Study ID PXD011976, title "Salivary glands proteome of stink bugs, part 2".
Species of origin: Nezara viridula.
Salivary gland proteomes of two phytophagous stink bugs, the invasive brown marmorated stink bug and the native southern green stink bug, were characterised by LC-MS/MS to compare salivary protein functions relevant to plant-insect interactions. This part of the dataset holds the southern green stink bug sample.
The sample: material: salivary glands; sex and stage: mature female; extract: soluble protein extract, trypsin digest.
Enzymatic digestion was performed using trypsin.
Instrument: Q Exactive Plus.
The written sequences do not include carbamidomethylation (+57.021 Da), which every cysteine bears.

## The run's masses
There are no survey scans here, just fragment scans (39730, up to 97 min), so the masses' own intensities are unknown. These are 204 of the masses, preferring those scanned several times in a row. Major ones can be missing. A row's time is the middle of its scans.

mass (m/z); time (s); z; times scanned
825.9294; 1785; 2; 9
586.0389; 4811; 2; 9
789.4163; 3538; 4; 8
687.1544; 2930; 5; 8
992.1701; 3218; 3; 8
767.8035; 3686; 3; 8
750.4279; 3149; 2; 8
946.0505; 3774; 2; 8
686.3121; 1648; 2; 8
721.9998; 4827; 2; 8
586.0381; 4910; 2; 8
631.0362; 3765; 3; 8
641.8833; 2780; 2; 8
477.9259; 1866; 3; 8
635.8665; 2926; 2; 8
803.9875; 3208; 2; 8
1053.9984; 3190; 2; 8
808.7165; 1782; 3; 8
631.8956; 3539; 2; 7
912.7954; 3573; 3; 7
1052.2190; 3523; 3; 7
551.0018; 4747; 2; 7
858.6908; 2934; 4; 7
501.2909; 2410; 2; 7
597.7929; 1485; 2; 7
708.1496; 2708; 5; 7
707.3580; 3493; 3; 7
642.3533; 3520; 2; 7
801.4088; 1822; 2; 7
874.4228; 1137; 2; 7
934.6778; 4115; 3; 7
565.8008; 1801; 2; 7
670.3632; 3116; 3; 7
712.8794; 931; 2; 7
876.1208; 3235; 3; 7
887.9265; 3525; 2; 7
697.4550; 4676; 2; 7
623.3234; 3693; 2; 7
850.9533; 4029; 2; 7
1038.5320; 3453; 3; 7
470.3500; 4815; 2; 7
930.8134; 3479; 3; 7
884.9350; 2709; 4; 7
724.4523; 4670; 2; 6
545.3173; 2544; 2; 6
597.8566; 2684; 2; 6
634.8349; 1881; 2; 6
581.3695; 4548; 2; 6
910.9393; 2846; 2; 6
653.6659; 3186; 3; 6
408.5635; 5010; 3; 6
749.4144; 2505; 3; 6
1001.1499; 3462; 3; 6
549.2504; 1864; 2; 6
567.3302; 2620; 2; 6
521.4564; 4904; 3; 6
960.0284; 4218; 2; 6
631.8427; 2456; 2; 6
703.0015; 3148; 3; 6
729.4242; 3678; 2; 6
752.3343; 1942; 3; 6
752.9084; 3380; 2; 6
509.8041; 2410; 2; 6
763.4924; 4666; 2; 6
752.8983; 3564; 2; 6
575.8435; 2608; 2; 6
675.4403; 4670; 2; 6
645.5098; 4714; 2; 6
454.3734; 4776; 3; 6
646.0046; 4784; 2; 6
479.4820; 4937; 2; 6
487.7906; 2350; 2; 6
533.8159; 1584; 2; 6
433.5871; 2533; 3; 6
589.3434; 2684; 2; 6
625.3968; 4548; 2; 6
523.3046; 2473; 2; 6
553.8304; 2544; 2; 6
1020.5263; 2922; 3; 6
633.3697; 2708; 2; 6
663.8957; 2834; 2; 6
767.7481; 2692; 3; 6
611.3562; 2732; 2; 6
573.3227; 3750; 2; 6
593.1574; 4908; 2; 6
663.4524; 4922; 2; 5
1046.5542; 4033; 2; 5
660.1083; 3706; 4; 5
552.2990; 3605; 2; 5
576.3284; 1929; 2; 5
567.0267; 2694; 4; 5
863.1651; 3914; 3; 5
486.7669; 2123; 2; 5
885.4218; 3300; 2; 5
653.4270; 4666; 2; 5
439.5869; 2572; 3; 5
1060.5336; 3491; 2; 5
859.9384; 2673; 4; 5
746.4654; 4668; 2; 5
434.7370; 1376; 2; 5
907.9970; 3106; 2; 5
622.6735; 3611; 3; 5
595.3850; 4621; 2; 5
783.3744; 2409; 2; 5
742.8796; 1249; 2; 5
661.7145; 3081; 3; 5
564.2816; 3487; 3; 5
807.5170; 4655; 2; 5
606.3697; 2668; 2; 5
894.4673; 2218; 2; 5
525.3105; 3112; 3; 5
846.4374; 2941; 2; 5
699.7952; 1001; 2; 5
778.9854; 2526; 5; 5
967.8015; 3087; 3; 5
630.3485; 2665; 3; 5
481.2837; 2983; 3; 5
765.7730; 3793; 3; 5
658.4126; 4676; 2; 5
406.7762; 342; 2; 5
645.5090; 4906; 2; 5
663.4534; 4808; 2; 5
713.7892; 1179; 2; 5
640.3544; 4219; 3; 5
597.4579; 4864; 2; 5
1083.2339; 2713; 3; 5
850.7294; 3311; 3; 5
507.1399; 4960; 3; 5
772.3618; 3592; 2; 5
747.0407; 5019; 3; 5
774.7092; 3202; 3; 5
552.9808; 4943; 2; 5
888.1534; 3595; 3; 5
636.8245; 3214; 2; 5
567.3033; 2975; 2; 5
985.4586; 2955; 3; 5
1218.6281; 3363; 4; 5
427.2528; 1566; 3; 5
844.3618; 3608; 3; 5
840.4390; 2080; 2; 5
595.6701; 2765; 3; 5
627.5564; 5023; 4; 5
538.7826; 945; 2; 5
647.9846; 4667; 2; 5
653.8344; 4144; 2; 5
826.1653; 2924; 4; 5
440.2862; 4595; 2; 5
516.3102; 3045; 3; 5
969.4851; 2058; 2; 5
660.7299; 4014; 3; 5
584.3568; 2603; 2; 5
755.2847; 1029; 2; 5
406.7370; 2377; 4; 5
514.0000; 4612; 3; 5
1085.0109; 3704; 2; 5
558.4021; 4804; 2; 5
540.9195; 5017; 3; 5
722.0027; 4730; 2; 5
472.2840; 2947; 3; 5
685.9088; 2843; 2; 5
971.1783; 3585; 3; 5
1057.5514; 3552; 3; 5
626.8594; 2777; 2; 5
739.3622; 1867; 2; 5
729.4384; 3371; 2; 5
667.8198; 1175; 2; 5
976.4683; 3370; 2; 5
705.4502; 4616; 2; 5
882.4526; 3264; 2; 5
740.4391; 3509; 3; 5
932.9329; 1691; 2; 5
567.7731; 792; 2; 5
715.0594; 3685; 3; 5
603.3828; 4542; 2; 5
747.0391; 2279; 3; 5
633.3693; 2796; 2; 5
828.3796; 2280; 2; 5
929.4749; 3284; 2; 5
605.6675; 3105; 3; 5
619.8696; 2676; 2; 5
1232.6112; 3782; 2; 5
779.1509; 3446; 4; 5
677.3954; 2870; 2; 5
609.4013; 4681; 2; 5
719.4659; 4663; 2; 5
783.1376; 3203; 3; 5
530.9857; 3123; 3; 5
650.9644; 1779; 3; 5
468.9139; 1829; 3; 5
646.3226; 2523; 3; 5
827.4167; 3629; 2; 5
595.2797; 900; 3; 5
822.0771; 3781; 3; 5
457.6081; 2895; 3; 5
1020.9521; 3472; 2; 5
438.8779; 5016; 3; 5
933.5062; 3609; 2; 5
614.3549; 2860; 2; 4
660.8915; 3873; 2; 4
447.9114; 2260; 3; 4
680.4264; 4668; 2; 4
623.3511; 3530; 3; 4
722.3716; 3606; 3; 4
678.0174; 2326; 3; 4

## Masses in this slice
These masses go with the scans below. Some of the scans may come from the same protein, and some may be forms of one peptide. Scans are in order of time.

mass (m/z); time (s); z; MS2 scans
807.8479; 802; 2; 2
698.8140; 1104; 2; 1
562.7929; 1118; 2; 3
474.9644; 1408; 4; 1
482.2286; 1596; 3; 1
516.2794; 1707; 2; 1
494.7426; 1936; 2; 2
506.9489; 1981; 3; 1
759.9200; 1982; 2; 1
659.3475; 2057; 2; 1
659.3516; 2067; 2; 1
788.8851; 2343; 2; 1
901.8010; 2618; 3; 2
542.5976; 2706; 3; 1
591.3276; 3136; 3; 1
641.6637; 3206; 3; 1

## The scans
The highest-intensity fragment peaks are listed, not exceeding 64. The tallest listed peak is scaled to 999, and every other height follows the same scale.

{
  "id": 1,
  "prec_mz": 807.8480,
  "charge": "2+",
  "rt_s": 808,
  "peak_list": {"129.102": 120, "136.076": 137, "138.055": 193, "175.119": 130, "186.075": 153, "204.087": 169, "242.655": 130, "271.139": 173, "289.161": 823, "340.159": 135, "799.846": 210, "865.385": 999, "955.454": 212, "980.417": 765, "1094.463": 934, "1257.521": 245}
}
What it could be: none found

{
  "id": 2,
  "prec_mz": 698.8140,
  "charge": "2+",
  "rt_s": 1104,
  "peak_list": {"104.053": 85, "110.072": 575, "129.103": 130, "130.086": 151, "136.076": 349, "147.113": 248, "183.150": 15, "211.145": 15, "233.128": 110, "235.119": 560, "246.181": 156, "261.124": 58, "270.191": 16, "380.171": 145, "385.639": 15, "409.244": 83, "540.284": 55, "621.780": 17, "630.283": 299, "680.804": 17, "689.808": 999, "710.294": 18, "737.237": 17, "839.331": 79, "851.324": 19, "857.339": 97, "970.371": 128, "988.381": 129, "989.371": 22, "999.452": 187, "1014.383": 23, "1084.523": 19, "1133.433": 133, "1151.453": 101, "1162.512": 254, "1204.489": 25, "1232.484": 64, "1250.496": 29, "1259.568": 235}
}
What it could be: {"HPYSNEEMYVK": "99%"}
Identified fragments: immonium M (104.05) | immonium H (110.07) | y1-H2O (129.10) | y1-NH3 (130.09) | immonium Y (136.08) | y1 (147.11) | PY-CO internal (233.13) | b2 (235.12) | y2 (246.18) | PY internal (261.12) | b3-H2O (380.17) | y3 (409.24) | y4 (540.28) | y10²⁺ (630.28) | parent-H2O²⁺ (689.81) | b6-H2O (710.29) | b7-H2O (839.33) | b7 (857.34) | b8-H2O (970.37) | b8 (988.38) | y8 (999.45) | b9-H2O (1133.43) | b9 (1151.45) | y9 (1162.51) | y10 (1259.57)

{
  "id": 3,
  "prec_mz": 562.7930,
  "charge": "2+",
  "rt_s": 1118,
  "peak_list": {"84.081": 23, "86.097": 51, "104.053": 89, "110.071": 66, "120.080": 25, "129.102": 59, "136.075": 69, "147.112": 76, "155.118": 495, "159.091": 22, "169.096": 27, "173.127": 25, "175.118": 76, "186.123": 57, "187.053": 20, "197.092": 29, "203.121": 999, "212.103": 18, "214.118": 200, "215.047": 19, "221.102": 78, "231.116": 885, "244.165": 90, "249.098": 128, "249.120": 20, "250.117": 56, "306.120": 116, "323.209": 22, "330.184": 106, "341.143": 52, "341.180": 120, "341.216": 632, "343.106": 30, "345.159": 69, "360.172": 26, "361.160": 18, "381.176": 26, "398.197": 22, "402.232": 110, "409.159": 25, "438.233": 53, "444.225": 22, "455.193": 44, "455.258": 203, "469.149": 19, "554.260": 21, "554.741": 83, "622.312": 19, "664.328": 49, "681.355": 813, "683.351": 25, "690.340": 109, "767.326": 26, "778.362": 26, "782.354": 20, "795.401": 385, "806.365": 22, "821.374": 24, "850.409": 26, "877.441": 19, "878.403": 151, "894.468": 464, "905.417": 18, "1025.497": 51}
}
What it could be: {"VMVNPENPPK": "99%"}
Identified fragments: immonium K-NH3 (84.08) | immonium M (104.05) | y1-H2O (129.10) | y1 (147.11) | VN-CO internal (186.12) | a2 (203.12) | NP internal (212.10) | VN internal (214.12) | b2 (231.12) | y2 (244.17) | y3-H2O (323.21) | b3 (330.18) | NPE internal (341.14) | y6²⁺ (341.18) | y3 (341.22) | MVN internal (345.16) | y7²⁺ (398.20) | y4-NH3 (438.23) | b4 (444.23) | y4 (455.26) | y6-NH3 (664.33) | y6 (681.36) | b7-NH3 (767.33) | y7-NH3 (778.36) | y7 (795.40) | y8-NH3 (877.44) | y8 (894.47) | y9 (1025.50)

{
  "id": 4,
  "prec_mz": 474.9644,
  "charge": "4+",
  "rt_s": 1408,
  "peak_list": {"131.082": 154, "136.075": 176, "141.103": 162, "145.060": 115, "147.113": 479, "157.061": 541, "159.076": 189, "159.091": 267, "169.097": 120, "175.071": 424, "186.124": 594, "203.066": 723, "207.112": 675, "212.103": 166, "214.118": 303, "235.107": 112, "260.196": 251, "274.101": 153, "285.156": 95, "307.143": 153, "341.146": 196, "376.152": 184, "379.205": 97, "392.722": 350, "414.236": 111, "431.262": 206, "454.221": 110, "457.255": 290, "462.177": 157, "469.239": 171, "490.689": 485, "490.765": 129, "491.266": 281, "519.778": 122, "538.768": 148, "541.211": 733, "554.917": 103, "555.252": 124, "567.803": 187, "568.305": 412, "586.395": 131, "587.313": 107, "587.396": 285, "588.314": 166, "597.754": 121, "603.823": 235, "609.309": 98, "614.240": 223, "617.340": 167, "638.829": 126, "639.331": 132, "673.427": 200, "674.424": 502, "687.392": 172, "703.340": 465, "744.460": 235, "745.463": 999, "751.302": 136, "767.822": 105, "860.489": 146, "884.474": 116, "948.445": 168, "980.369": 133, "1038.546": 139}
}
What it could be: {"SFKPNELTGGDHCFCK": "99%"}
Identified fragments: y1 (147.11) | a2 (207.11) | b2 (235.11) | y2 (307.14) | PNE internal (341.15) | y5²⁺ (376.15) | y7²⁺ (462.18) | KPNE internal (469.24) | y8²⁺ (490.69) | y9²⁺ (541.21) | y14³⁺ (554.92) | y14³⁺+i (555.25) | y10²⁺ (597.75) | y4 (614.24) | b6 (703.34) | y5 (751.30) | y13²⁺ (767.82) | y8 (980.37)

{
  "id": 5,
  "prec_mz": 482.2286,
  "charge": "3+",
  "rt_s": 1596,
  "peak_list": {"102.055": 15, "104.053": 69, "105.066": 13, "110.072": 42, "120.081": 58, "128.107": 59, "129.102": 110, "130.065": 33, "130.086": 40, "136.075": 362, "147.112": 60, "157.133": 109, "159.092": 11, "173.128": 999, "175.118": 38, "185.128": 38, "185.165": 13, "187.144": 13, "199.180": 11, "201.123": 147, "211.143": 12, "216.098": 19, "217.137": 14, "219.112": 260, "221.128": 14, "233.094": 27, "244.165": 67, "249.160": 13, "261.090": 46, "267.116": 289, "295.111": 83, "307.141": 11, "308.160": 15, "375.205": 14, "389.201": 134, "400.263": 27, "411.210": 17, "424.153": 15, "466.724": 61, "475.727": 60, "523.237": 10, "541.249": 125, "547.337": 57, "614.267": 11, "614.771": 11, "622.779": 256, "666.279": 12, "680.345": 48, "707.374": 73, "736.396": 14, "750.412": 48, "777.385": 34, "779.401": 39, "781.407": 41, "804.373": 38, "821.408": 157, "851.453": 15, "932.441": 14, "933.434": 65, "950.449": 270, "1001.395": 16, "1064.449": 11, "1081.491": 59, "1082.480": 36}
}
What it could be: {"SIYMENCFRPK": "99%"}
Identified fragments: immonium E (102.06) | immonium M (104.05) | immonium F (120.08) | y1-H2O (129.10) | y1-NH3 (130.09) | immonium Y (136.08) | y1 (147.11) | a2 (173.13) | b2 (201.12) | ME-CO internal (233.09) | y2 (244.17) | ME internal (261.09) | YM-CO internal (267.12) | YM internal (295.11) | y3 (400.26) | y6²⁺ (411.21) | YME internal (424.15) | y7-H2O²⁺ (466.72) | y7²⁺ (475.73) | y8²⁺ (541.25) | y4 (547.34) | y9-NH3²⁺ (614.27) | y9-NH3²⁺+i (614.77) | y9²⁺ (622.78) | y6-NH3 (804.37) | y6 (821.41) | y7-H2O (932.44) | y7 (950.45) | y8 (1081.49)

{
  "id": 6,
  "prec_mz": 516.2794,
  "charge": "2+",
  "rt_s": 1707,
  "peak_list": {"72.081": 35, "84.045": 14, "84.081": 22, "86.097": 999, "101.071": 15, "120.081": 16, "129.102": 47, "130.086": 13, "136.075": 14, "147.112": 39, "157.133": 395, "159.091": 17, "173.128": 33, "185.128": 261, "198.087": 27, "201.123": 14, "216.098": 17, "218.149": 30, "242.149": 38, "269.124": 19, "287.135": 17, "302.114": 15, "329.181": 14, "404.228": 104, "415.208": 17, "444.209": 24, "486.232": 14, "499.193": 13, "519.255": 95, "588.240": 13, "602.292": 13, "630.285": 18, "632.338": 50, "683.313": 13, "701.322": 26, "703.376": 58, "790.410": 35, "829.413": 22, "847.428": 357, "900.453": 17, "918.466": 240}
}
What it could be: {"IAGSAIDWAK": "99%"}
Identified fragments: immonium K-NH3 (84.08) | immonium L/I (86.10) | y1-H2O (129.10) | y1-NH3 (130.09) | y1 (147.11) | a2 (157.13) | immonium W (159.09) | b2 (185.13) | AGS-H2O internal (198.09) | y2-NH3 (201.12) | AGS internal (216.10) | y2 (218.15) | b3 (242.15) | AGSA internal (287.14) | DW internal (302.11) | b4 (329.18) | y3 (404.23) | y8-H2O²⁺ (415.21) | AIDW internal (486.23) | y4 (519.26) | y5 (632.34) | y6 (703.38) | y7 (790.41) | y8-H2O (829.41) | y8 (847.43) | y9-H2O (900.45) | y9 (918.47)

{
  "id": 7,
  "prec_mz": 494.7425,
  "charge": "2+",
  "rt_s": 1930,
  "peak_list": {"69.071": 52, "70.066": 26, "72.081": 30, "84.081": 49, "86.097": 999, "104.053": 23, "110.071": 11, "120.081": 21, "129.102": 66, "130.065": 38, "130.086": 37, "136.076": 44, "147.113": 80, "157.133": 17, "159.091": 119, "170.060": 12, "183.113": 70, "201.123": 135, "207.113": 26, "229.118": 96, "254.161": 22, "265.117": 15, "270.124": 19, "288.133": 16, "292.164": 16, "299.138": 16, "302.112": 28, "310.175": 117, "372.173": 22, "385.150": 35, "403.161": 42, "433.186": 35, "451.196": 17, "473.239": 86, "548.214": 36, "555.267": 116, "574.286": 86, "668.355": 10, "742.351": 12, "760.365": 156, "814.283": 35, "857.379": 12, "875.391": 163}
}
What it could be: {"IDWTYYK": "99%"}
Identified fragments: immonium K-NH3 (84.08) | immonium L/I (86.10) | y1-H2O (129.10) | y1-NH3 (130.09) | immonium Y (136.08) | y1 (147.11) | immonium W (159.09) | a2 (201.12) | b2 (229.12) | TY internal (265.12) | WT-H2O internal (270.12) | WT internal (288.13) | y2-H2O (292.16) | DW internal (302.11) | y2 (310.18) | y5-NH3²⁺ (372.17) | DWT-H2O internal (385.15) | DWT internal (403.16) | WTY-H2O internal (433.19) | WTY internal (451.20) | y3 (473.24) | y4 (574.29) | y5-H2O (742.35) | y5 (760.37) | y6-H2O (857.38) | y6 (875.39)

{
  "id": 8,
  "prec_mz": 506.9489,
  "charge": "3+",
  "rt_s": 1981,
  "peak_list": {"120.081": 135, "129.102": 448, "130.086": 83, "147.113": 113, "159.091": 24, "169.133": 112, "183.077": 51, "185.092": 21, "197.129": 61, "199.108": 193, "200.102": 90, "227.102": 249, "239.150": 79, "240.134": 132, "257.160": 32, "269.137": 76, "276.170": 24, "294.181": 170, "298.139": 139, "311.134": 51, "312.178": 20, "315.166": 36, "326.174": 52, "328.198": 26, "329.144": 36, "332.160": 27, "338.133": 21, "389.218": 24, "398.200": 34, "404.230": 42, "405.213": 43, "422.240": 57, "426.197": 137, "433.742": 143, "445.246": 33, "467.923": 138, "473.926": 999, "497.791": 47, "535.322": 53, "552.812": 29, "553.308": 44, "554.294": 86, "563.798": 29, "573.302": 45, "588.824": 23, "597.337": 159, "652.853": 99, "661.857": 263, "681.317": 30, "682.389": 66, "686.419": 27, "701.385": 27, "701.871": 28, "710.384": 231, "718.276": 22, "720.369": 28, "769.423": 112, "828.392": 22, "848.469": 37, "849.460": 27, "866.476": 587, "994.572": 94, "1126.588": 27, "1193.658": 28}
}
What it could be: {"VPEAQKPSFLQFK": "99%"}
Identified fragments: immonium F (120.08) | y1-H2O (129.10) | y1-NH3 (130.09) | y1 (147.11) | a2 (169.13) | PS internal (185.09) | b2 (197.13) | PE-CO internal (199.11) | AQ internal (200.10) | PE internal (227.10) | QK internal (257.16) | y2-H2O (276.17) | y2 (294.18) | PEA internal (298.14) | EAQ-H2O internal (311.13) | b3 (326.17) | AQK internal (328.20) | EAQ internal (329.14) | PSF internal (332.16) | FLQ internal (389.22) | y3-H2O (404.23) | y3-NH3 (405.21) | y3 (422.24) | PEAQ internal (426.20) | y7²⁺ (433.74) | PSFL internal (445.25) | y12³⁺ (473.93) | y8²⁺ (497.79) | y4 (535.32) | y9-H2O²⁺ (552.81) | y9-NH3²⁺ (553.31) | PEAQK internal (554.29) | PSFLQ internal (573.30) | y10-NH3²⁺ (588.82) | y10²⁺ (597.34) | y11-H2O²⁺ (652.85) | y11²⁺ (661.86) | y5 (682.39) | y12-H2O²⁺ (701.39) | y12-NH3²⁺ (701.87) | y12²⁺ (710.38) | PSFLQF internal (720.37) | y6 (769.42) | y7-H2O (848.47) | y7 (866.48) | y8 (994.57) | y10 (1193.66)

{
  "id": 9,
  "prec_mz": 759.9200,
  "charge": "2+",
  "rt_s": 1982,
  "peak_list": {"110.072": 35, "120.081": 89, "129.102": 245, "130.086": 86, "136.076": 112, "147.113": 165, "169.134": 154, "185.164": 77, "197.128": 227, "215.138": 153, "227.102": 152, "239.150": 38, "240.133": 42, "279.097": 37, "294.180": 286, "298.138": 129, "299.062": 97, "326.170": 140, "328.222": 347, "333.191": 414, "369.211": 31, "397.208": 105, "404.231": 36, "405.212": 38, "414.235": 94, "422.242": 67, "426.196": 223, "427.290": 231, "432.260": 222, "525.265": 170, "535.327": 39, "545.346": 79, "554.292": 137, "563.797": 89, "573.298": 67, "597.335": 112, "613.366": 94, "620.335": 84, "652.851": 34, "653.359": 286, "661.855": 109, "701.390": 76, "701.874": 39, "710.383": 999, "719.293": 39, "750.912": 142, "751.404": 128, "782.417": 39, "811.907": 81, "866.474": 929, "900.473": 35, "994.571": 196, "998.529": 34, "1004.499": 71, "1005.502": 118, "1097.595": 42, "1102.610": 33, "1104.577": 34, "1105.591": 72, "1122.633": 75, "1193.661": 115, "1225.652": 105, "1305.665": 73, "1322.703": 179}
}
Same neutral mass as scan 8, in a different charge state and at about the same time. The peaks in common include scan 8's y3, y4, y7, y8, y10, y10²⁺, y11²⁺ and y12²⁺.
What it could be: {"VPEAQKPSFLQFK": "99%"}
Identified fragments: immonium F (120.08) | y1-H2O (129.10) | y1-NH3 (130.09) | y1 (147.11) | a2 (169.13) | b2 (197.13) | PE internal (227.10) | y2 (294.18) | PEA internal (298.14) | b3 (326.17) | a4 (369.21) | b4 (397.21) | y3-H2O (404.23) | y3-NH3 (405.21) | y3 (422.24) | PEAQ internal (426.20) | b5 (525.27) | y4 (535.33) | PEAQK internal (554.29) | PSFLQ internal (573.30) | y10²⁺ (597.34) | y11-H2O²⁺ (652.85) | b6 (653.36) | y11²⁺ (661.86) | y12-NH3²⁺ (701.87) | y12²⁺ (710.38) | parent-H2O²⁺ (750.91) | parent-NH3²⁺ (751.40) | y7 (866.47) | y8 (994.57) | b10 (1097.60) | y9-NH3 (1105.59) | y9 (1122.63) | y10 (1193.66) | b11 (1225.65) | y11-NH3 (1305.67) | y11 (1322.70)

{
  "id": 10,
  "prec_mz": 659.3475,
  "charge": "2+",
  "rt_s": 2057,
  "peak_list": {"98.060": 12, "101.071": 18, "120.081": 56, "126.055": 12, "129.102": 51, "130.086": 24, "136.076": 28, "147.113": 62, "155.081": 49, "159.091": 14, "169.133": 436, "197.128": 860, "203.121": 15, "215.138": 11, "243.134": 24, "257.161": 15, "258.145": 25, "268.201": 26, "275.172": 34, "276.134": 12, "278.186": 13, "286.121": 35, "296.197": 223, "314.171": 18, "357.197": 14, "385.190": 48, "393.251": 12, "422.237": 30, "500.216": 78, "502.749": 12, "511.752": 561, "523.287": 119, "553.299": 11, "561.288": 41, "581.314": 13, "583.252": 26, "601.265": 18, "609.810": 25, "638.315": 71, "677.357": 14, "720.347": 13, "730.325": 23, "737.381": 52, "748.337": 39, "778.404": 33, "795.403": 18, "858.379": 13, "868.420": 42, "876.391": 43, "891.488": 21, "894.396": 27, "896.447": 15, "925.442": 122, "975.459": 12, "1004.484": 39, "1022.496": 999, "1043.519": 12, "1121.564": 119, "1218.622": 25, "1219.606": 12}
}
What it could be: {"VPVPGMVDTFQK": "99%"}
Identified fragments: immonium Q (101.07) | immonium F (120.08) | y1-H2O (129.10) | y1-NH3 (130.09) | y1 (147.11) | PG internal (155.08) | a2 (169.13) | b2 (197.13) | y2-H2O (257.16) | y2-NH3 (258.15) | a3 (268.20) | y2 (275.17) | FQ internal (276.13) | b3-H2O (278.19) | PGM internal (286.12) | b3 (296.20) | VPGM internal (385.19) | b4 (393.25) | y3 (422.24) | PGMVD internal (500.22) | y9-H2O²⁺ (502.75) | y9²⁺ (511.75) | y4 (523.29) | y10²⁺ (561.29) | b6 (581.31) | PGMVDT internal (601.27) | y11²⁺ (609.81) | y5 (638.32) | y6-NH3 (720.35) | y6 (737.38) | b8 (795.40) | y7 (868.42) | b9 (896.45) | y8 (925.44) | y9-H2O (1004.48) | y9 (1022.50) | b10 (1043.52) | y10 (1121.56) | y11 (1218.62)

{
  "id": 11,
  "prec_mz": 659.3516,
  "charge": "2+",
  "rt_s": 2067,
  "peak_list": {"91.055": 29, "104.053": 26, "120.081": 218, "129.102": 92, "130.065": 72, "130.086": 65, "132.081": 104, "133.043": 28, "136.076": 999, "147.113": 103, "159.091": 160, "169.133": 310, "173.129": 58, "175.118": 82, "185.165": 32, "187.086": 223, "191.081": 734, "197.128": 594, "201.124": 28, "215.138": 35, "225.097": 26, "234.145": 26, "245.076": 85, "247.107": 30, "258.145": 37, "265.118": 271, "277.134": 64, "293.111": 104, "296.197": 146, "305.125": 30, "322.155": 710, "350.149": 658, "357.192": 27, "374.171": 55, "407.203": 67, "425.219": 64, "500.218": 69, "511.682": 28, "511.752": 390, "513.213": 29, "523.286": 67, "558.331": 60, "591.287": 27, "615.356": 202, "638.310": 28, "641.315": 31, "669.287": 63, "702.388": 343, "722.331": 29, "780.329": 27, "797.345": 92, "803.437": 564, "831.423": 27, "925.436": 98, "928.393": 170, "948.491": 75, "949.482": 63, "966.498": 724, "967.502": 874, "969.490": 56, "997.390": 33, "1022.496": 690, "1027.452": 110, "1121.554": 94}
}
The same precursor as scan 10 and at about the same time. The peaks in common include scan 10's b3, y1, y4, y5, y8, y9, y9²⁺ and y10.
What it could be: {"VPVPGMVDTFQK": "90%"}
Identified fragments: immonium M (104.05) | immonium F (120.08) | y1-H2O (129.10) | y1-NH3 (130.09) | y1 (147.11) | a2 (169.13) | b2 (197.13) | y2-NH3 (258.15) | b3 (296.20) | PGMVD internal (500.22) | y9²⁺ (511.75) | y4 (523.29) | y5 (638.31) | y8 (925.44) | y9 (1022.50) | y10 (1121.55)
Likely also present: YWYTSGGLNVR (2+, m/z 658.33): y1 (175.12) | b2 (350.15) | b3 (513.21) | y5 (558.33) | y6 (615.36) | y7 (702.39) | y8 (803.44) | y9 (966.50)

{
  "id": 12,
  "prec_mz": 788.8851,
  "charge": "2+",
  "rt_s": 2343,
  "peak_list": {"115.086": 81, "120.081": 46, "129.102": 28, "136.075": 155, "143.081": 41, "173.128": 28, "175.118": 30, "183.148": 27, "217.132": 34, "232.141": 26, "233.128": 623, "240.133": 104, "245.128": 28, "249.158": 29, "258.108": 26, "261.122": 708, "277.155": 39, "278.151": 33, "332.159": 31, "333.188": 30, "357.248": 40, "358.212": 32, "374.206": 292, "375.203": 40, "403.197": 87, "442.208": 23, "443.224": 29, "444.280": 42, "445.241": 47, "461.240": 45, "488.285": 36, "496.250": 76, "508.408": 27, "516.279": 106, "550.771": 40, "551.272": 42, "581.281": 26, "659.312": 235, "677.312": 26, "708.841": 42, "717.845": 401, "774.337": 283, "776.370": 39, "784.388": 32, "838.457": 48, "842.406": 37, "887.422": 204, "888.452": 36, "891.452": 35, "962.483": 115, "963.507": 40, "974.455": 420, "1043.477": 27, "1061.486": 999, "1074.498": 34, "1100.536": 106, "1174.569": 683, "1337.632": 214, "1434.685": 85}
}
What it could be: {"AAPYLSSIDYYTGR": "99%"}
Identified fragments: a2 (115.09) | immonium Y (136.08) | b2 (143.08) | y1 (175.12) | y2 (232.14) | PY-CO internal (233.13) | b3 (240.13) | YL-CO internal (249.16) | PY internal (261.12) | YL internal (277.16) | APY internal (332.16) | y3 (333.19) | PYL internal (374.21) | a4 (375.20) | b4 (403.20) | APYL internal (445.24) | PYLS internal (461.24) | a5 (488.29) | y4 (496.25) | b5 (516.28) | y5 (659.31) | y12-H2O²⁺ (708.84) | y12²⁺ (717.85) | y6 (774.34) | y7 (887.42) | y8 (974.46) | y9-H2O (1043.48) | y9 (1061.49) | y10 (1174.57) | y11 (1337.63) | y12 (1434.69)

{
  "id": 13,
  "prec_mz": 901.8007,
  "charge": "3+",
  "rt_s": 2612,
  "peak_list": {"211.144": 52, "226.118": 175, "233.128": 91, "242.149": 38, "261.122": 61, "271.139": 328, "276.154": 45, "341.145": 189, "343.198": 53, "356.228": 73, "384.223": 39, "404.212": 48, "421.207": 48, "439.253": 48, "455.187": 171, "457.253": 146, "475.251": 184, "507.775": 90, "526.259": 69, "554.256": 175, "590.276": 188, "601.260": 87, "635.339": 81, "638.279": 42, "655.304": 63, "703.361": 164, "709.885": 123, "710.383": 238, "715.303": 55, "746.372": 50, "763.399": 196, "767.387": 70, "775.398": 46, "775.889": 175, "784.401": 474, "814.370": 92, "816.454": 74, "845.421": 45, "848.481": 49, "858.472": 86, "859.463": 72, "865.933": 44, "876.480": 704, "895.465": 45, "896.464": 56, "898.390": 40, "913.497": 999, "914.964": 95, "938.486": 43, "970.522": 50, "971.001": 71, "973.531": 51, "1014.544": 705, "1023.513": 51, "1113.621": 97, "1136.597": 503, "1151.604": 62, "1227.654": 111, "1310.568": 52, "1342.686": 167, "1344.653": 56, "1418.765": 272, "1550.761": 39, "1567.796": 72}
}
What it could be: {"KYETLQIPYPQDNVTPLIDAQEK": "99%"}
Identified fragments: IP internal (211.14) | PQ internal (226.12) | PY-CO internal (233.13) | LQ internal (242.15) | PY internal (261.12) | y2 (276.15) | PQD internal (341.15) | TLQ internal (343.20) | y3 (404.21) | b3 (421.21) | PLID internal (439.25) | PQDN internal (455.19) | y8²⁺ (457.25) | y4 (475.25) | y9²⁺ (507.78) | PQDNV internal (554.26) | y5 (590.28) | PYPQD internal (601.26) | b5 (635.34) | PQDNVT internal (655.30) | y6 (703.36) | PYPQDN internal (715.30) | b6-NH3 (746.37) | b6 (763.40) | y14-H2O²⁺ (775.40) | y14-NH3²⁺ (775.89) | y14²⁺ (784.40) | y7 (816.45) | b14²⁺ (845.42) | a7 (848.48) | b7-H2O (858.47) | b7-NH3 (859.46) | y15²⁺ (865.93) | b7 (876.48) | y8-NH3 (896.46) | y8 (913.50) | y17²⁺ (971.00) | b8 (973.53) | y9 (1014.54) | y10 (1113.62) | b9 (1136.60) | y11 (1227.65) | y12 (1342.69) | y14-NH3 (1550.76) | y14 (1567.80)

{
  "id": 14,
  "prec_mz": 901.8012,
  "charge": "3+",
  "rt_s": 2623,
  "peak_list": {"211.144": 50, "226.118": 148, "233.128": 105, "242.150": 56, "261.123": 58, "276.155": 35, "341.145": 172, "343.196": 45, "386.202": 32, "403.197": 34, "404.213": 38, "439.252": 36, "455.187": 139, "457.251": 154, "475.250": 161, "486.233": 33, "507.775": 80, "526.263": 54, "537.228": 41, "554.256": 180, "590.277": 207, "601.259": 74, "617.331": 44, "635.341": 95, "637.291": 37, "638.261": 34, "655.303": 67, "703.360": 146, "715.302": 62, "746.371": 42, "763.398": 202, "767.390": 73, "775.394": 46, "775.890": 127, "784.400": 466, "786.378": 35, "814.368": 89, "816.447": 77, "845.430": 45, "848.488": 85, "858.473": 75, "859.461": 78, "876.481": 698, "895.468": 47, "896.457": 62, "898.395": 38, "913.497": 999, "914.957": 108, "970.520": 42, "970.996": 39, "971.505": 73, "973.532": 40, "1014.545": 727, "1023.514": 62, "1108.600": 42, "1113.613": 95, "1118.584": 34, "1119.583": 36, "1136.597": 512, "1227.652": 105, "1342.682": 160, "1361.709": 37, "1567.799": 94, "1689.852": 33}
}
Same precursor as scan 13 and at about the same time. Recurring here: that scan's y9, y9²⁺, y10, y11, y12, y14, y14²⁺ and y17²⁺.
What it could be: {"KYETLQIPYPQDNVTPLIDAQEK": "99%"}
Identified fragments: IP internal (211.14) | PQ internal (226.12) | PY-CO internal (233.13) | LQ internal (242.15) | PY internal (261.12) | y2 (276.16) | PQD internal (341.15) | TLQ internal (343.20) | y3-H2O (386.20) | b3-H2O (403.20) | y3 (404.21) | PLID internal (439.25) | PQDN internal (455.19) | y8²⁺ (457.25) | y4 (475.25) | PYPQ internal (486.23) | y9²⁺ (507.78) | PQDNV internal (554.26) | y5 (590.28) | PYPQD internal (601.26) | b10²⁺ (617.33) | b5 (635.34) | PQDNVT internal (655.30) | y6 (703.36) | PYPQDN internal (715.30) | b6-NH3 (746.37) | b6 (763.40) | y14-H2O²⁺ (775.39) | y14-NH3²⁺ (775.89) | y14²⁺ (784.40) | y7 (816.45) | b14²⁺ (845.43) | a7 (848.49) | b7-H2O (858.47) | b7-NH3 (859.46) | b7 (876.48) | y8 (913.50) | y17²⁺ (971.00) | y17²⁺+i (971.51) | b8 (973.53) | y9 (1014.55) | a9 (1108.60) | y10 (1113.61) | b9-H2O (1118.58) | b9-H2O+i (1119.58) | b9 (1136.60) | y11 (1227.65) | y12 (1342.68) | b11 (1361.71) | y14 (1567.80) | b14 (1689.85)

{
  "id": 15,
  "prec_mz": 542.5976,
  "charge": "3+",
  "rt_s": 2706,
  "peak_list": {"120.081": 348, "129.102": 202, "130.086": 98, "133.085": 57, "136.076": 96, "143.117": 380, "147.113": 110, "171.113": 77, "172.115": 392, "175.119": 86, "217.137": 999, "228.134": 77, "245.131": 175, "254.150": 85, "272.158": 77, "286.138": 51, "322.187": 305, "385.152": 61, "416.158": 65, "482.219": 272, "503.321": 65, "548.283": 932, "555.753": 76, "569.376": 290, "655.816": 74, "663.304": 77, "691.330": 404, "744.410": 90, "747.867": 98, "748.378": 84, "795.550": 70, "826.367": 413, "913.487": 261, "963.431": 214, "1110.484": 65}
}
What it could be: {"MLASLFHYDPEFR": "99%"}
Identified fragments: immonium F (120.08) | immonium Y (136.08) | y1 (175.12) | a2 (217.14) | b2 (245.13) | LAS-H2O internal (254.15) | LAS internal (272.16) | y2 (322.19) | HYD internal (416.16) | y7²⁺ (482.22) | y4 (548.28) | y8²⁺ (555.75) | y10²⁺ (655.82) | y5 (663.30) | y11²⁺ (691.33) | y12²⁺ (747.87) | y6 (826.37) | y7 (963.43)

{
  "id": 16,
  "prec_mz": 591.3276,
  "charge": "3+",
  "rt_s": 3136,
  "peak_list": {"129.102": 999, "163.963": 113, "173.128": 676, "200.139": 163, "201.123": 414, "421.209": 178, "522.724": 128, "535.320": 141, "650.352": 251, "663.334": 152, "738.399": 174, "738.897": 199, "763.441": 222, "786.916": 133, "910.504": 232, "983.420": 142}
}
What it could be: {"AKPPPELEFIDIFQK": "90%"}
Identified fragments: y1-H2O (129.10) | b2 (200.14) | PPPE internal (421.21) | y4 (535.32) | y5 (650.35) | PPPELE internal (663.33) | y12²⁺ (738.40) | y12²⁺+i (738.90) | y6 (763.44) | y13²⁺ (786.92) | y7 (910.50)

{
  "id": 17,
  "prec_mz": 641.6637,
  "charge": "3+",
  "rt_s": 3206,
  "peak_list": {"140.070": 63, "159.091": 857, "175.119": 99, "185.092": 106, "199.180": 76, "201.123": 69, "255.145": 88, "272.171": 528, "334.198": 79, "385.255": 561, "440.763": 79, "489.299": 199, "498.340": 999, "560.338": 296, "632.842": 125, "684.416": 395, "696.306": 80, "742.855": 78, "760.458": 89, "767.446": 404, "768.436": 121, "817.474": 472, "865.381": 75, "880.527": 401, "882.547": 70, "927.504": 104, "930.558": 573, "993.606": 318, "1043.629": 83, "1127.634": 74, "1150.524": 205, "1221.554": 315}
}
What it could be: {"ETELWHSLGDAWLIPR": "99%"}
Identified fragments: immonium W (159.09) | y1 (175.12) | SL internal (201.12) | y2-NH3 (255.15) | y2 (272.17) | y5-NH3²⁺ (334.20) | y3 (385.26) | y4 (498.34) | y11²⁺ (632.84) | y5 (684.42) | b7-H2O (865.38) | y8 (927.50) | b10-H2O (1150.52) | b11-H2O (1221.55)

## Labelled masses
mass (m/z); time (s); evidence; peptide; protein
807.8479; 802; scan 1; unlabelled; -
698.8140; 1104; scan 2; HPYSNEEMYVK; Ero1-like protein (A0A9P0H270)
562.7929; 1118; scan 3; VMVNPENPPK; ATP synthase subunit d, mitochondrial (A0A9P0HAY4)
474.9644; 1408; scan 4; SFKPNELTGGDHCFCK; Ero1-like protein (A0A9P0H270)
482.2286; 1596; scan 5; SIYMENCFRPK; Ero1-like protein (A0A9P0H270)
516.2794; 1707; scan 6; IAGSAIDWAK; ATP synthase subunit d, mitochondrial (A0A9P0HAY4)
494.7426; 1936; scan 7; IDWTYYK; ATP synthase subunit d, mitochondrial (A0A9P0HAY4)
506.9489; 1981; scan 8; VPEAQKPSFLQFK; ATP synthase subunit d, mitochondrial (A0A9P0HAY4)
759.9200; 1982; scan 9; VPEAQKPSFLQFK; ATP synthase subunit d, mitochondrial (A0A9P0HAY4)
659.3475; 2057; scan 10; VPVPGMVDTFQK; ATP synthase subunit d, mitochondrial (A0A9P0HAY4)
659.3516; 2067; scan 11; VPVPGMVDTFQK; ATP synthase subunit d, mitochondrial (A0A9P0HAY4)
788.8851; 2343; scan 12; AAPYLSSIDYYTGR; Ero1-like protein (A0A9P0H270)
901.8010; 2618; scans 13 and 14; KYETLQIPYPQDNVTPLIDAQEK; ATP synthase subunit d, mitochondrial (A0A9P0HAY4)
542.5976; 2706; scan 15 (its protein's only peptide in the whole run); MLASLFHYDPEFR; Brix domain-containing protein (A0A9P0HC00) (rests on one peptide)
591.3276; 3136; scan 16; AKPPPELEFIDIFQK; SH3 domain-containing protein (A0A9P0H3Q4)
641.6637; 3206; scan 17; ETELWHSLGDAWLIPR; SH3 domain-containing protein (A0A9P0H3Q4)

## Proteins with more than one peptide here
- Scans 2, 4, 5 and 12: 4 peptides of Ero1-like protein (NEZAVI_LOCUS1069, A0A9P0H270). These scans cover residues 19-34, 116-126, 208-218 and 317-330 of its 470 residues.
- Scans 3, 6, 7, 8, 9, 10, 11, 13 and 14: 6 peptides of ATP synthase subunit d, mitochondrial (NEZAVI_LOCUS8225, A0A9P0HAY4). These scans cover residues 6-15, 20-32, 42-58 and 61-95 of its 175 residues.
- Scans 16 and 17: 2 peptides of SH3 domain-containing protein (NEZAVI_LOCUS3794, A0A9P0H3Q4). These scans cover residues 277-291 and 363-378 of its 784 residues.